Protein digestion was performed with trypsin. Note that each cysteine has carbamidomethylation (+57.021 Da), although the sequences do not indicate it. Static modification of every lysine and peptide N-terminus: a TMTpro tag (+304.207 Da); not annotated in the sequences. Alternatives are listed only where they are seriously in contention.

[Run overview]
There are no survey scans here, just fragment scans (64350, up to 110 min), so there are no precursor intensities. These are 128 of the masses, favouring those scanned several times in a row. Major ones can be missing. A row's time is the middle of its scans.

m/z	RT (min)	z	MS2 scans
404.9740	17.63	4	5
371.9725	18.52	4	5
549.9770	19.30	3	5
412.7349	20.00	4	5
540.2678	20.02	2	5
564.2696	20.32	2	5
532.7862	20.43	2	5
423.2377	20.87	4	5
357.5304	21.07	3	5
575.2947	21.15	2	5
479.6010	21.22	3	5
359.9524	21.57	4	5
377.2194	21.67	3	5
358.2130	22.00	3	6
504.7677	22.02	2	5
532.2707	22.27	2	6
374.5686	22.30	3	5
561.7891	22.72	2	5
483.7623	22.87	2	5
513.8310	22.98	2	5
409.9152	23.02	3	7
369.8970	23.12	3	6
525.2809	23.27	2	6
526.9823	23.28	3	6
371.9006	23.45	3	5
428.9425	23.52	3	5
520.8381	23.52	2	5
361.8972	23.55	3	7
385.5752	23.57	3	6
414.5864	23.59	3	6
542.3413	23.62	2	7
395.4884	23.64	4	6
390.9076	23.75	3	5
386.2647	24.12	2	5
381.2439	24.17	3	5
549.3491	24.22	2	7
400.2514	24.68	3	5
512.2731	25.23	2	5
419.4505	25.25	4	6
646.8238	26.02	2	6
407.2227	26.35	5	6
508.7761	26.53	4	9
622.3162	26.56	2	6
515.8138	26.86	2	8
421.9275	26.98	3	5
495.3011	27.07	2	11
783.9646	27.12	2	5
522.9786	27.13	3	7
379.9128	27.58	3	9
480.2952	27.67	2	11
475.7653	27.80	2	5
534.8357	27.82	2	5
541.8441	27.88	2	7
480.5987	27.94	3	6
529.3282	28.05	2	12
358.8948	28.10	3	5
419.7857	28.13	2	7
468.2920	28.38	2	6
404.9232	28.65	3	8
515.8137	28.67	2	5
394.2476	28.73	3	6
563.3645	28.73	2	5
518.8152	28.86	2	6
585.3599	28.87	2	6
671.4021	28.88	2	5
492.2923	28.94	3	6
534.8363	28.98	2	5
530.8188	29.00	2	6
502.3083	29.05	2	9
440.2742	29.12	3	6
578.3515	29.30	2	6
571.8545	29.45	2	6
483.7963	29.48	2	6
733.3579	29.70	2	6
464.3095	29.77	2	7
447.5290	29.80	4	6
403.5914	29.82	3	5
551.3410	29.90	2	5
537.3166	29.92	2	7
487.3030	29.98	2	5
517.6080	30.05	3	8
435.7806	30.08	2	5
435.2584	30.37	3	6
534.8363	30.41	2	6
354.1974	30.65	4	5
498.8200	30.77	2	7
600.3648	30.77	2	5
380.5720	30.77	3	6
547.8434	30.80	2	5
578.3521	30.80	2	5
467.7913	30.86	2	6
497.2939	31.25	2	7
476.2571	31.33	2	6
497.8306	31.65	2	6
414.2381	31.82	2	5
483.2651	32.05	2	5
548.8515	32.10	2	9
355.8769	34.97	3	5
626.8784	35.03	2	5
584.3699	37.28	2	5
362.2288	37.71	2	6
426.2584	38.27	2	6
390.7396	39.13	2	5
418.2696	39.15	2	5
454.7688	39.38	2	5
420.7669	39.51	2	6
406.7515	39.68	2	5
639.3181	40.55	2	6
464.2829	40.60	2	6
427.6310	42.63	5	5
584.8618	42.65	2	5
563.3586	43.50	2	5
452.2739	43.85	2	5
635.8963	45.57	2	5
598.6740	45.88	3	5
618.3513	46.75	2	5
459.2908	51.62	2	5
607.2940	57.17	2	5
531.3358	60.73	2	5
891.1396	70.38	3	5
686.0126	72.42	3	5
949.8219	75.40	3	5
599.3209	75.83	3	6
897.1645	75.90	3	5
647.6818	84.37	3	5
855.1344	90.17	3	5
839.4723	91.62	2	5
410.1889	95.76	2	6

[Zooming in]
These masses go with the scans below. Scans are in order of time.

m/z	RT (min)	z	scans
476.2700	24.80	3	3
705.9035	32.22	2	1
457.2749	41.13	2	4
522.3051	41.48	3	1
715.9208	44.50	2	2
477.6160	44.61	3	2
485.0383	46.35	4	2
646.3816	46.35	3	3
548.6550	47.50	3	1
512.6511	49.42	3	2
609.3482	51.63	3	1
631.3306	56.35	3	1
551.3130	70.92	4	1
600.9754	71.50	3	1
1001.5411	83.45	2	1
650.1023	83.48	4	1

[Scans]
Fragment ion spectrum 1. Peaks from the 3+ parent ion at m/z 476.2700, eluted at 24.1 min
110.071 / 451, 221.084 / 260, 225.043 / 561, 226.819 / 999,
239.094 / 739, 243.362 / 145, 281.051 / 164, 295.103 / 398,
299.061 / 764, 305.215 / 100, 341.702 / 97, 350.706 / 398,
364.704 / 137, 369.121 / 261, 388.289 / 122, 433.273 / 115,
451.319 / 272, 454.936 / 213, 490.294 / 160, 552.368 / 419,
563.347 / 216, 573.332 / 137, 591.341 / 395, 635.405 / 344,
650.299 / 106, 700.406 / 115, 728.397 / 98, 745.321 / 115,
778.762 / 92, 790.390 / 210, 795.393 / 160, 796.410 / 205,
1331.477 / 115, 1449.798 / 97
Peaks accounted for:
* 110.071 = immonium H
* 305.215 = tag ion
* 364.704 = b4^2+
* 433.273 = b1
* 451.319 = y1
* 454.936 = precursor-CH4SO^3+
* 490.294 = b2
* 552.368 = y2
* 563.347 = a3
* 573.332 = b3-H2O
* 591.341 = b3
* 635.405 = y3-CH4SO
* 700.406 = a4
* 728.397 = b4
ID: QGTHM[+15.9949]TK (0.99)

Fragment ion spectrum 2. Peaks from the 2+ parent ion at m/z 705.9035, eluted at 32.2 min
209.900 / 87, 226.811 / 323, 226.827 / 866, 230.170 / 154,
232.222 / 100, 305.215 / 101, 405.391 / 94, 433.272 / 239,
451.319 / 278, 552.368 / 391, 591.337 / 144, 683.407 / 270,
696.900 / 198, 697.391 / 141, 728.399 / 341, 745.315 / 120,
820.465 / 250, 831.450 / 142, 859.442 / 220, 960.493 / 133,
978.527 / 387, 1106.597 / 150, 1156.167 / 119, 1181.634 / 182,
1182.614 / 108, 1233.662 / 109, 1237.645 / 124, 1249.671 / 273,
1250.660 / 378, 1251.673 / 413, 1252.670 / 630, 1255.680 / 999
Relative to scan 1, the neutral mass is about 16.00 Da lighter. The peaks in common include scan 1's b1, b3, b4, y1 and y2.
Peaks accounted for:
* 305.215 = tag ion
* 433.272 = b1
* 451.319 = y1
* 552.368 = y2
* 591.337 = b3
* 683.407 = y3
* 696.900 = precursor-H2O^2+
* 697.391 = precursor-NH3^2+
* 728.399 = b4
* 820.465 = y4
* 831.450 = a5
* 859.442 = b5
* 960.493 = b6
* 978.527 = y6
ID: QGTHMTK (0.99)

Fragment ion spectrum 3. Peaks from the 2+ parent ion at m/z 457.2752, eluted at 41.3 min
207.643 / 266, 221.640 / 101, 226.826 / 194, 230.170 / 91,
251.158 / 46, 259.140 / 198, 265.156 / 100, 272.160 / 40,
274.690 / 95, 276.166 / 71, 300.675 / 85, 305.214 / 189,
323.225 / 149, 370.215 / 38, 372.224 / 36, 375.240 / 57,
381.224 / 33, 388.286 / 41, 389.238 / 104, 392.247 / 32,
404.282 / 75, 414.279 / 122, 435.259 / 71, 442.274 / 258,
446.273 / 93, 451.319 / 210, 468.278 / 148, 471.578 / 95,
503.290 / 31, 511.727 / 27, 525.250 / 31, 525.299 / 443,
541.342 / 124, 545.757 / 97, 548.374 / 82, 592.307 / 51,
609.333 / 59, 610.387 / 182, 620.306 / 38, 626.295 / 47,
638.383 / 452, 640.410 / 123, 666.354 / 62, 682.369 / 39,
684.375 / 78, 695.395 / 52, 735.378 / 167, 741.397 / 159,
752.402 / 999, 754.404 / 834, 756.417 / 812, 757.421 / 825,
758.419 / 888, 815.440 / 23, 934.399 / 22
Peaks accounted for: none
ID: no confident match

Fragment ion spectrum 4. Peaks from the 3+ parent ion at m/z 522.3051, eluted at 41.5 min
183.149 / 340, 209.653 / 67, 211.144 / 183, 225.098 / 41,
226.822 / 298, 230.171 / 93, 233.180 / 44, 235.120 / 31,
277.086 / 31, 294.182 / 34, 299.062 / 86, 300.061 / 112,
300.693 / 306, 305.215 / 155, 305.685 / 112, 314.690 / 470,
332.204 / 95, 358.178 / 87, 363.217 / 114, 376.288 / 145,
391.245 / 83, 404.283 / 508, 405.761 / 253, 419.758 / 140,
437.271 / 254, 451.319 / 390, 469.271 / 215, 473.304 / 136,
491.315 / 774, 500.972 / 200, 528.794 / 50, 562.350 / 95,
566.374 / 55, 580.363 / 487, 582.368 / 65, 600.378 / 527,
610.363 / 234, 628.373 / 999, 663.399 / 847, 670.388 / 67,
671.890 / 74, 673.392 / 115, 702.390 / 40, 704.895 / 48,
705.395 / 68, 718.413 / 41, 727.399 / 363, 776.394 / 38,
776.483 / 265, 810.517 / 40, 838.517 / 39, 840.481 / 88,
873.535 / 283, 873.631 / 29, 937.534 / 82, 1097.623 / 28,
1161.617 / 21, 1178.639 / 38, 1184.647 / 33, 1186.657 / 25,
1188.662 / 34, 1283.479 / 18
Peaks accounted for:
* 183.149 = int(PL-CO)
* 211.144 = int(PL)
* 225.098 = int(SH)
* 235.120 = int(HP)
* 277.086 = int(M[+15.9949]E)
* 305.215 = tag ion
* 305.685 = b3-H2O^2+
* 314.690 = b3^2+
* 358.178 = int(PLM[+15.9949])
* 363.217 = b4^2+
* 376.288 = a1
* 404.283 = b1
* 419.758 = b5^2+
* 437.271 = y5-CH4SO^2+
* 451.319 = y1
* 469.271 = y5^2+
* 473.304 = b2-H2O
* 491.315 = b2
* 500.972 = precursor-CH4SO^3+
* 528.794 = y6-H2O^2+
* 562.350 = y2-H2O
* 580.363 = y2
* 600.378 = a3
* 610.363 = b3-H2O
* 628.373 = b3
* 663.399 = y3-CH4SO
* 727.399 = y3
* 776.483 = y4-CH4SO
* 810.517 = a5
* 838.517 = b5
* 840.481 = y4
* 873.535 = y5-CH4SO
* 937.534 = y5
* 1097.623 = y7-CH4SO
* 1161.617 = y7
ID: VSHPLM[+15.9949]EK (0.99)

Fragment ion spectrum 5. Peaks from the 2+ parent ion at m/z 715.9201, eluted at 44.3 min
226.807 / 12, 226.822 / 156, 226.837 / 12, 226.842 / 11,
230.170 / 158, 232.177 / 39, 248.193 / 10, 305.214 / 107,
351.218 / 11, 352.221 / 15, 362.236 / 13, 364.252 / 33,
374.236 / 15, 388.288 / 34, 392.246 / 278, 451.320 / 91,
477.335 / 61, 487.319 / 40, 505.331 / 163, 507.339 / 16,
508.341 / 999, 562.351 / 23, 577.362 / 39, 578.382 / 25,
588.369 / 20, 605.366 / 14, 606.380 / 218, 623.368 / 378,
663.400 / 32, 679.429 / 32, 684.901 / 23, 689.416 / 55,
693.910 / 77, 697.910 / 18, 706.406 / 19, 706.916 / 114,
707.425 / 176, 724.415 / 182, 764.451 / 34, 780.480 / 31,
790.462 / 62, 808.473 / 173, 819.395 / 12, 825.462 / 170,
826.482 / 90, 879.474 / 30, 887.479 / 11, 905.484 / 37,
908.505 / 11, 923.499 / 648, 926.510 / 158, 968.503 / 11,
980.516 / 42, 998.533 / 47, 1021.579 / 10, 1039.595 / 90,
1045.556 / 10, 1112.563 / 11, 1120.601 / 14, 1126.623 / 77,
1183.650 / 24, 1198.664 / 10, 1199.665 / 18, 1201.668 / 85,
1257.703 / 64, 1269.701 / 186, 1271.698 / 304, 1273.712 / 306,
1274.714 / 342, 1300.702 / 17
Peaks accounted for:
* 305.214 = tag ion
* 364.252 = a1
* 392.246 = b1
* 451.320 = y1
* 477.335 = a2
* 487.319 = b2-H2O
* 505.331 = b2
* 578.382 = a3
* 588.369 = b3-H2O
* 606.380 = b3
* 679.429 = a4
* 689.416 = b4-H2O
* 706.406 = y4-H2O
* 706.916 = precursor-H2O^2+
* 707.425 = b4
* 724.415 = y4
* 825.462 = y5
* 908.505 = y6-H2O
* 926.510 = y6
* 980.516 = b7
* 1021.579 = y7-H2O
* 1039.595 = y7
ID: SLTTDSAK (0.70)

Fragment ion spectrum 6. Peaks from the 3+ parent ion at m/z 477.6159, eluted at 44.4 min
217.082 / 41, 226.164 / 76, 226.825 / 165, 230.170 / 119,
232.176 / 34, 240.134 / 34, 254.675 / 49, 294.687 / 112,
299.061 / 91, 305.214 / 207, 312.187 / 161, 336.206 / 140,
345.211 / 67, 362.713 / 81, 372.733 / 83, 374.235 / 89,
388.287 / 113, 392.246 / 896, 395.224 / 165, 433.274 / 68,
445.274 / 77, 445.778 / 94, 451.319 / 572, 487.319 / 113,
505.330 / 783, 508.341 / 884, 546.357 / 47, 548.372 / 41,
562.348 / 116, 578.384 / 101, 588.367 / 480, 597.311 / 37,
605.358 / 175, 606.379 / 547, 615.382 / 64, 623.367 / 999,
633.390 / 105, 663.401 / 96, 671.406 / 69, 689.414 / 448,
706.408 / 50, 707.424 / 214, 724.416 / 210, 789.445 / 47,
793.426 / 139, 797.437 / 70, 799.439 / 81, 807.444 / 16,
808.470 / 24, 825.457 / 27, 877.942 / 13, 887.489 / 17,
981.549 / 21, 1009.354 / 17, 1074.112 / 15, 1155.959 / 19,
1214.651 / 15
Peaks accounted for:
* 217.082 = int(TD)
* 226.164 = y1^2+
* 305.214 = tag ion
* 362.713 = y4^2+
* 392.246 = b1
* 451.319 = y1
* 505.330 = y2-NH3
* 578.384 = a3
* 588.367 = b3-H2O
* 606.379 = b3
* 689.414 = b4-H2O
* 706.408 = y4-H2O
* 707.424 = b4
* 724.416 = y4
* 807.444 = y5-H2O
* 825.457 = y5
ID: STLTDSAK (0.65); alternatively SLTTDSAK (0.25)
Two adjacent residues could be the other way round.

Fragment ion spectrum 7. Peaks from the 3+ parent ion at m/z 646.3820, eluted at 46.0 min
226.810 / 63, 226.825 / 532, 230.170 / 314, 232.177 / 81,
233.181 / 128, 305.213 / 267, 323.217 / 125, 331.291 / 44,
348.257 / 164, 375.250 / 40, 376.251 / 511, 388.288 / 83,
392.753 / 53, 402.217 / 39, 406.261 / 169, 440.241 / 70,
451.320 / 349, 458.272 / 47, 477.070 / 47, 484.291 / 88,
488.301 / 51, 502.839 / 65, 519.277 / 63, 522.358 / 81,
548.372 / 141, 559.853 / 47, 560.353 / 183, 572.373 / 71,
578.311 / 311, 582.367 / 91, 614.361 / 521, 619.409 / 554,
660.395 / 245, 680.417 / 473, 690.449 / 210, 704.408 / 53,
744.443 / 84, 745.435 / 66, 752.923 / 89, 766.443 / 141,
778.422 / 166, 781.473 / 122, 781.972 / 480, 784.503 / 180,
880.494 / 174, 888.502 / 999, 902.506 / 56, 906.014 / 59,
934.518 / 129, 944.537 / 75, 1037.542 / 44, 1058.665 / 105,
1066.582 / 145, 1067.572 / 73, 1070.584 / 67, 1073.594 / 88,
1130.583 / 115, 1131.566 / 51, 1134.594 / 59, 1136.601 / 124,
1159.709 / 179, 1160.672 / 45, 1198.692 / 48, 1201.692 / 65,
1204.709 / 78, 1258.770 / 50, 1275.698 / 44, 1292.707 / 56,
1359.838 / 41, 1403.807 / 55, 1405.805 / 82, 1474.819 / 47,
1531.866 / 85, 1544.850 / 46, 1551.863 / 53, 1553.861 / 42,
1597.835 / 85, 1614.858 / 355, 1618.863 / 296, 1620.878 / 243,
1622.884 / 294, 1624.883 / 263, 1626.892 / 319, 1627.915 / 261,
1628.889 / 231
Peaks accounted for:
* 305.213 = tag ion
* 323.217 = y3^2+
* 392.753 = y4-NH3^2+
* 406.261 = b1
* 451.320 = y1
* 548.372 = y2
* 578.311 = b3
* 680.417 = y10^2+
* 766.443 = y12^2+
* 778.422 = b5
* 784.503 = y4-NH3
* 1037.542 = b8
* 1058.665 = y7
* 1136.601 = b9
* 1159.709 = y8
* 1258.770 = y9
* 1275.698 = b10-NH3
* 1292.707 = b10
* 1359.838 = y10
* 1531.866 = y12
ID: TGDTVTGTVRPPK (0.99)

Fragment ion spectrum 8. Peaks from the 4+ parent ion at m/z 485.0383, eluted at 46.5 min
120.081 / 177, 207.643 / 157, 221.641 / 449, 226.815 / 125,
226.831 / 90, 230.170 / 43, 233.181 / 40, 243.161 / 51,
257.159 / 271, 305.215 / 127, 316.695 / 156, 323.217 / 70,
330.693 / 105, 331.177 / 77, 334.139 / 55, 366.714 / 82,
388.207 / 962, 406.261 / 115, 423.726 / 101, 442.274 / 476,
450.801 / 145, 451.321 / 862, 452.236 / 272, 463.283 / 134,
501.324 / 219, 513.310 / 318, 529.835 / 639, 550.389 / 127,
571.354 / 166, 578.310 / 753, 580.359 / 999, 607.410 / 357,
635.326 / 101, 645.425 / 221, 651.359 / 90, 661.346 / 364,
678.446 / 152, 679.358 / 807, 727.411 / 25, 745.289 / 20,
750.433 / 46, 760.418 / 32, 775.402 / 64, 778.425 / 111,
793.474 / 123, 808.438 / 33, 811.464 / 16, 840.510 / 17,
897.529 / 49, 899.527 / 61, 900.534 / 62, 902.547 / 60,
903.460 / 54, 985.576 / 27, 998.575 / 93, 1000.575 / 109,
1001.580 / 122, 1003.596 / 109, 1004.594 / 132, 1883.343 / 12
Same neutral mass as scan 7, at another charge. Recurring here: that scan's b1, b3, b5, y1 and y3^2+.
Peaks accounted for:
* 305.215 = tag ion
* 323.217 = y3^2+
* 406.261 = b1
* 450.801 = y5^2+
* 451.321 = y1
* 463.283 = b2
* 501.324 = y6^2+
* 529.835 = y7^2+
* 571.354 = y8-H2O^2+
* 578.310 = b3
* 580.359 = y8^2+
* 645.425 = y3
* 651.359 = a4
* 661.346 = b4-H2O
* 679.358 = b4
* 750.433 = a5
* 760.418 = b5-H2O
* 778.425 = b5
ID: TGDTVTGTVRPPK (0.99)
Probably co-isolated: HAFDAGVK [z=3] - b2 513.310, y2 550.389, y3 607.410, y4 678.446, b4 775.402, y5 793.474, b6 903.460

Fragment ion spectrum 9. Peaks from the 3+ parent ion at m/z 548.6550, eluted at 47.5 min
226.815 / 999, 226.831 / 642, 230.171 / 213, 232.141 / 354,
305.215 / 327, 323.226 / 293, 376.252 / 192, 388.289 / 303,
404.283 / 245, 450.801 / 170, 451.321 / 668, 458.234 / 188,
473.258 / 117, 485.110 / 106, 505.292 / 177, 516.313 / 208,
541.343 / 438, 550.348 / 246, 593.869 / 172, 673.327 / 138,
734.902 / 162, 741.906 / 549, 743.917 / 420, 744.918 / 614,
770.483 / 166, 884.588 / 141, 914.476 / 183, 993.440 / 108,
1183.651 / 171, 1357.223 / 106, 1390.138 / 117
Peaks accounted for:
* 232.141 = y2
* 305.215 = tag ion
* 450.801 = b6^2+
* 458.234 = y4
* 541.343 = b8-H2O^2+
* 550.348 = b8^2+
* 593.869 = b9^2+
* 673.327 = y6
* 770.483 = b5-NH3
* 914.476 = y9
* 1183.651 = y12
ID: RVGLGIAQSPEGR (0.99)

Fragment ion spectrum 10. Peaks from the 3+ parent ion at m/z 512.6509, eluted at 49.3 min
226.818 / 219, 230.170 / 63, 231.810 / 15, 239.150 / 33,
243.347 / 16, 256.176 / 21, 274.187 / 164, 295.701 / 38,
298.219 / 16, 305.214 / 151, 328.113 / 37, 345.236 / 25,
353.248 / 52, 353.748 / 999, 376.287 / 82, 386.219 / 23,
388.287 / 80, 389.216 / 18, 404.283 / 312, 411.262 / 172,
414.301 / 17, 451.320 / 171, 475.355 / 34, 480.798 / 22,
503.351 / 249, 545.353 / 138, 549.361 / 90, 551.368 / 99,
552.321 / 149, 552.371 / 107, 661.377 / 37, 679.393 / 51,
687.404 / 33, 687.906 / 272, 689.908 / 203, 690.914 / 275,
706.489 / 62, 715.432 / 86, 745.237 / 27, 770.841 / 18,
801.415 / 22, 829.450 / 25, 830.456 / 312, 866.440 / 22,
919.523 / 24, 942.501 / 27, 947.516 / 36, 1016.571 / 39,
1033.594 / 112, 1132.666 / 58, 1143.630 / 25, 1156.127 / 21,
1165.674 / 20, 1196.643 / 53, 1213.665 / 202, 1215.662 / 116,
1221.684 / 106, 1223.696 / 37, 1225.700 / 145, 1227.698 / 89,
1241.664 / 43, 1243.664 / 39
Peaks accounted for:
* 256.176 = int(VR)
* 295.701 = y2-NH3^2+
* 305.214 = tag ion
* 328.113 = int(PDD)
* 345.236 = y3-NH3^2+
* 353.748 = y3^2+
* 376.287 = a1
* 404.283 = b1
* 411.262 = y4^2+
* 451.320 = y1
* 475.355 = a2
* 503.351 = b2
* 706.489 = y3
* 715.432 = b4
* 830.456 = b5
* 919.523 = y5-NH3
* 1016.571 = y6-NH3
* 1033.594 = y6
* 1132.666 = y7
ID: VVPDDVRK (0.99)

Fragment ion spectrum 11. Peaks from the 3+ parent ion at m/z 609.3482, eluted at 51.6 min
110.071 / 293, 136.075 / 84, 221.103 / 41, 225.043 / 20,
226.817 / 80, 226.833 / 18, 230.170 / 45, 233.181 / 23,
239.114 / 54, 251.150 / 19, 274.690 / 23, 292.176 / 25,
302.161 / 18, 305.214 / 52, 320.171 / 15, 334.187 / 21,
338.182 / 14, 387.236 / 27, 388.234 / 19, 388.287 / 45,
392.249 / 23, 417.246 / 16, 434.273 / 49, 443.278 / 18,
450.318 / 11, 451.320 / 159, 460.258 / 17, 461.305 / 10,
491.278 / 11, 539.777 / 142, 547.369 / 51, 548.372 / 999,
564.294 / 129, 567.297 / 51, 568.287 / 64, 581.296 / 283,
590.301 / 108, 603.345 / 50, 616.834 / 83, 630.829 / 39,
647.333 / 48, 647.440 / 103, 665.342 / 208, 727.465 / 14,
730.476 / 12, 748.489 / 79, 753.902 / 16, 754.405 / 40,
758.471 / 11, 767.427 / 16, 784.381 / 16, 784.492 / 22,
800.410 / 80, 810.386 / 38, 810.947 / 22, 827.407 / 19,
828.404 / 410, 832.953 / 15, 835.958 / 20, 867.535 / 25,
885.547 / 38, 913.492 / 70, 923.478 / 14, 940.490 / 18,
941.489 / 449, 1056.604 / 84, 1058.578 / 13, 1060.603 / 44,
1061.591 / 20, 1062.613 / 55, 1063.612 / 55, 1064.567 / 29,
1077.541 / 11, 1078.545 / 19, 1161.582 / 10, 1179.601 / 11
Peaks accounted for:
* 110.071 = immonium H
* 136.075 = immonium Y
* 221.103 = int(HT-H2O)
* 239.114 = int(HT)
* 251.150 = int(LH)
* 274.690 = y2^2+
* 305.214 = tag ion
* 320.171 = int(HTV-H2O)
* 338.182 = int(HTV)
* 392.249 = b1
* 434.273 = y5-H2O^2+
* 443.278 = y5^2+
* 451.320 = y1
* 539.777 = b7^2+
* 548.372 = y2
* 564.294 = b3
* 581.296 = b8-H2O^2+
* 590.301 = b8^2+
* 603.345 = precursor-H2O^3+
* 630.829 = b9-H2O^2+
* 647.333 = b4-H2O
* 647.440 = y3
* 665.342 = b4
* 730.476 = y4-H2O
* 748.489 = y4
* 800.410 = a5
* 828.404 = b5
* 867.535 = y5-H2O
* 885.547 = y5
* 913.492 = a6
* 923.478 = b6-H2O
* 941.489 = b6
* 1078.545 = b7
* 1161.582 = b8-H2O
* 1179.601 = b8
ID: SGDTYLHTVPK (0.99)

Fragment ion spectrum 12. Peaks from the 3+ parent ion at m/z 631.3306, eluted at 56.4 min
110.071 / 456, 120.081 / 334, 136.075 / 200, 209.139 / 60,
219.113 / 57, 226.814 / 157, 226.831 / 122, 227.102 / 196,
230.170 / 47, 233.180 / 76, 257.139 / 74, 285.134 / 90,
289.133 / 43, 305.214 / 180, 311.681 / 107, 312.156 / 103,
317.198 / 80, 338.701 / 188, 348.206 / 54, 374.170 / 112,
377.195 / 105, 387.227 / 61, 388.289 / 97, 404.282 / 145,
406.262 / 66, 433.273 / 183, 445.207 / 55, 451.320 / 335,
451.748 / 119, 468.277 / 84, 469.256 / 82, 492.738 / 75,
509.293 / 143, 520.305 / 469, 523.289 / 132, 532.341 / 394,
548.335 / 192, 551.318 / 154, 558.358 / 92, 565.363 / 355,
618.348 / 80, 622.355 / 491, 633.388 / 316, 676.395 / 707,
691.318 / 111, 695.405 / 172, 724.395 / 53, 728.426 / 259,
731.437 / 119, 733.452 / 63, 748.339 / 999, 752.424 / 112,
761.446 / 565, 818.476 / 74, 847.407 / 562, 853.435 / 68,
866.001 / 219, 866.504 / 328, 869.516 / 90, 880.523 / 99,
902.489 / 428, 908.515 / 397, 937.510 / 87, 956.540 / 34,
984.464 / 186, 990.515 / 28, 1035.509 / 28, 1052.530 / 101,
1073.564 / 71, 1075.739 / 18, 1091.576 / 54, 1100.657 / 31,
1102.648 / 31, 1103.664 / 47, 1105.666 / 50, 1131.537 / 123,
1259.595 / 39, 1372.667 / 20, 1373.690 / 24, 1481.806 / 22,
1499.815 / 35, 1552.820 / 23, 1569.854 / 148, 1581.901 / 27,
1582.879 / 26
Peaks accounted for:
* 110.071 = immonium H
* 120.081 = immonium F
* 289.133 = y2-NH3
* 305.214 = tag ion
* 377.195 = y3
* 406.262 = b1
* 492.738 = y10^2+
* 520.305 = b2
* 523.289 = b6^2+
* 633.388 = b3
* 691.318 = y7
* 733.452 = a4
* 748.339 = y8
* 761.446 = b4
* 847.407 = y9
* 880.523 = a5
* 908.515 = b5
* 984.464 = y10
* 1131.537 = y11
* 1259.595 = y12
* 1372.667 = y13
ID: TNLQFHVGGAGEAMR (0.99)

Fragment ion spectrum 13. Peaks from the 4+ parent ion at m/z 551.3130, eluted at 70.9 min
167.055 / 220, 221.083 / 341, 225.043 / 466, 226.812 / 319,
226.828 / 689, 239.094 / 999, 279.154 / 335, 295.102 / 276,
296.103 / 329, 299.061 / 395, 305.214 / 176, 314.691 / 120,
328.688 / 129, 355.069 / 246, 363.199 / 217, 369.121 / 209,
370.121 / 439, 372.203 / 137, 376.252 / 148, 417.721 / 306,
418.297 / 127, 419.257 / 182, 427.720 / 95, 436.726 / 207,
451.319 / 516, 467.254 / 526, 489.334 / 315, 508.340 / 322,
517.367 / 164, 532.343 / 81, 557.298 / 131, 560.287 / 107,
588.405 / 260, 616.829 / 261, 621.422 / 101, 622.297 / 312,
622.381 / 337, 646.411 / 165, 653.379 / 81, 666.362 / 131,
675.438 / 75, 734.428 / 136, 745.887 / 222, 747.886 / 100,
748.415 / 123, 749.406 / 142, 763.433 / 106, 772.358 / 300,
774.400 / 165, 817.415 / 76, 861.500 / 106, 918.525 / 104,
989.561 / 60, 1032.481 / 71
Peaks accounted for:
* 305.214 = tag ion
* 376.252 = b1
* 451.319 = y1
* 489.334 = b2
* 508.340 = y2
* 588.405 = b3
* 622.381 = y4
* 675.438 = b4
* 861.500 = b6
* 918.525 = b7
ID: ALVSADGLEYGTVGGGK (0.99)

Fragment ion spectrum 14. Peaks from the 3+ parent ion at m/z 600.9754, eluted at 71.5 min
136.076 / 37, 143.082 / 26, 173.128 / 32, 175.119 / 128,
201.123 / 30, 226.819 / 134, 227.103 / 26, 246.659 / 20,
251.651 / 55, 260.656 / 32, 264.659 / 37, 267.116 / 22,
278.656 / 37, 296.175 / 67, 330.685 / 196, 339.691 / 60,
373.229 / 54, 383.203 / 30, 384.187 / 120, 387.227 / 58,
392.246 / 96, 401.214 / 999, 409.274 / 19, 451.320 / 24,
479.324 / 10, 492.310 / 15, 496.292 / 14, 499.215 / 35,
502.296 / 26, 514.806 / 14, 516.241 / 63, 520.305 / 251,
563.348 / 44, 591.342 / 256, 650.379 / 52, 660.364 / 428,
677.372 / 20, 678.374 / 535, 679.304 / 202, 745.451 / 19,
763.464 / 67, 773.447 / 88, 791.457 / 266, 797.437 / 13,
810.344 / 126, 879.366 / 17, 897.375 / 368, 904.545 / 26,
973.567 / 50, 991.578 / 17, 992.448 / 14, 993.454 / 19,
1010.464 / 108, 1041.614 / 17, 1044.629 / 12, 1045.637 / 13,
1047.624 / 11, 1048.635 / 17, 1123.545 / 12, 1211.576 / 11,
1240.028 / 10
Peaks accounted for:
* 136.076 = immonium Y
* 173.128 = int(SL-CO)
* 175.119 = y1
* 201.123 = int(SL)
* 227.103 = int(PE)
* 383.203 = y3-H2O
* 384.187 = y3-NH3
* 392.246 = b1
* 401.214 = y3
* 492.310 = a2
* 499.215 = y4-NH3
* 502.296 = b2-H2O
* 516.241 = y4
* 520.305 = b2
* 563.348 = a3
* 591.342 = b3
* 650.379 = a4
* 660.364 = b4-H2O
* 678.374 = b4
* 679.304 = y5
* 763.464 = a5
* 773.447 = b5-H2O
* 791.457 = b5
* 810.344 = y6
* 879.366 = y7-H2O
* 897.375 = y7
* 904.545 = b6
* 973.567 = b7-H2O
* 991.578 = b7
* 992.448 = y8-H2O
* 1010.464 = y8
* 1123.545 = y9
ID: SQASLLSMYDPER (0.99)

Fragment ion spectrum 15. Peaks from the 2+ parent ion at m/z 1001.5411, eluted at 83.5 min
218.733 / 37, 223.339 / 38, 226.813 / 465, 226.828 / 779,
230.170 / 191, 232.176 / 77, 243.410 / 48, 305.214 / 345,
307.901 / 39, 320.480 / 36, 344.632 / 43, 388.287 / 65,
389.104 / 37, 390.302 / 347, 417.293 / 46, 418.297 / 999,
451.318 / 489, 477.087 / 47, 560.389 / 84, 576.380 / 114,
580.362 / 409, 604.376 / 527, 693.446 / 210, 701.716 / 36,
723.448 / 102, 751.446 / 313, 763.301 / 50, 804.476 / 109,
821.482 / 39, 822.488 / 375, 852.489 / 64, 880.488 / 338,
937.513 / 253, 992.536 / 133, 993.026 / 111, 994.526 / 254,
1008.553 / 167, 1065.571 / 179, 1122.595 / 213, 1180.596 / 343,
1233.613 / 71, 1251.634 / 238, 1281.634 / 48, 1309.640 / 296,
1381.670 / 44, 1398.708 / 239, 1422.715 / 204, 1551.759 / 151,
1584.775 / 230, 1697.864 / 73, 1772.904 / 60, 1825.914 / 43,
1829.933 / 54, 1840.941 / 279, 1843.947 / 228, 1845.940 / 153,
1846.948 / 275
Peaks accounted for:
* 305.214 = tag ion
* 390.302 = a1
* 418.297 = b1
* 451.318 = y1
* 576.380 = a2
* 580.362 = y2
* 604.376 = b2
* 693.446 = y3
* 723.448 = a3
* 751.446 = b3
* 804.476 = y4-H2O
* 822.488 = y4
* 852.489 = a4
* 880.488 = b4
* 937.513 = y5
* 992.536 = precursor-H2O^2+
* 993.026 = precursor-NH3^2+
* 994.526 = b5
* 1008.553 = y6
* 1065.571 = b6
* 1122.595 = y7
* 1180.596 = b7
* 1233.613 = y8-H2O
* 1251.634 = y8
* 1281.634 = a8
* 1309.640 = b8
* 1381.670 = y9-NH3
* 1398.708 = y9
* 1422.715 = b9
* 1551.759 = b10
* 1584.775 = y10
ID: LWFENADEIEK (0.99)

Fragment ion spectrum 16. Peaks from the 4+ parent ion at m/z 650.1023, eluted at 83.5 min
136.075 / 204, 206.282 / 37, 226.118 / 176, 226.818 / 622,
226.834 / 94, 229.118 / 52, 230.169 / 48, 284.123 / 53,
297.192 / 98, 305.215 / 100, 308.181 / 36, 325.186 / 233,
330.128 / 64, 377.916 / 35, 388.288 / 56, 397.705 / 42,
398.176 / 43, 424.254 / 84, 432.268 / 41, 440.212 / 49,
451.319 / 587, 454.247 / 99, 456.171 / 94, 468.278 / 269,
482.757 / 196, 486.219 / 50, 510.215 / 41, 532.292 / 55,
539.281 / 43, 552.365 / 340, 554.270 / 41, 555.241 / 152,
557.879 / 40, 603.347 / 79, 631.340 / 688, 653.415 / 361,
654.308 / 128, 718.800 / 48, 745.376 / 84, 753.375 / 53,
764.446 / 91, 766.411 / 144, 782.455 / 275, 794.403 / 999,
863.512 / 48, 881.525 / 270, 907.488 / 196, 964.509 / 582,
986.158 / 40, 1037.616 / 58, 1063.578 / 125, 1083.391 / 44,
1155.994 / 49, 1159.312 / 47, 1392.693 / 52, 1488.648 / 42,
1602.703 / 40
Peaks accounted for:
* 136.075 = immonium Y
* 226.118 = int(PAG)
* 229.118 = int(VE)
* 284.123 = int(DPA)
* 305.215 = tag ion
* 325.186 = int(PAGV)
* 330.128 = int(VDD)
* 424.254 = int(PAGVV)
* 451.319 = y1
* 468.278 = b1
* 552.365 = y2
* 631.340 = b2
* 653.415 = y3
* 764.446 = y4-H2O
* 766.411 = a3
* 782.455 = y4
* 794.403 = b3
* 863.512 = y5-H2O
* 881.525 = y5
* 907.488 = b4
* 964.509 = b5
* 1037.616 = y7
* 1063.578 = b6
* 1392.693 = b9
ID: YYYIGVVDDPAGVVETTK (0.99)

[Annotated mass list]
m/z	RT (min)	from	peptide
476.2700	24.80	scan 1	QGTHM[+15.9949]TK
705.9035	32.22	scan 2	QGTHMTK
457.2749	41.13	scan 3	unknown
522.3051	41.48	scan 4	VSHPLM[+15.9949]EK
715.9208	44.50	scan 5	SLTTDSAK (uncertain)
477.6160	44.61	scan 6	STLTDSAK (uncertain)
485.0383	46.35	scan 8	TGDTVTGTVRPPK
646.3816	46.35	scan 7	TGDTVTGTVRPPK
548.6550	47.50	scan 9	RVGLGIAQSPEGR
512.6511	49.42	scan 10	VVPDDVRK
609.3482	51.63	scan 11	SGDTYLHTVPK
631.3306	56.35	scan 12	TNLQFHVGGAGEAMR
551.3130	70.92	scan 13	ALVSADGLEYGTVGGGK
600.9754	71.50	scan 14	SQASLLSMYDPER
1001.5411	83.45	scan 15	LWFENADEIEK
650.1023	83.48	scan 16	YYYIGVVDDPAGVVETTK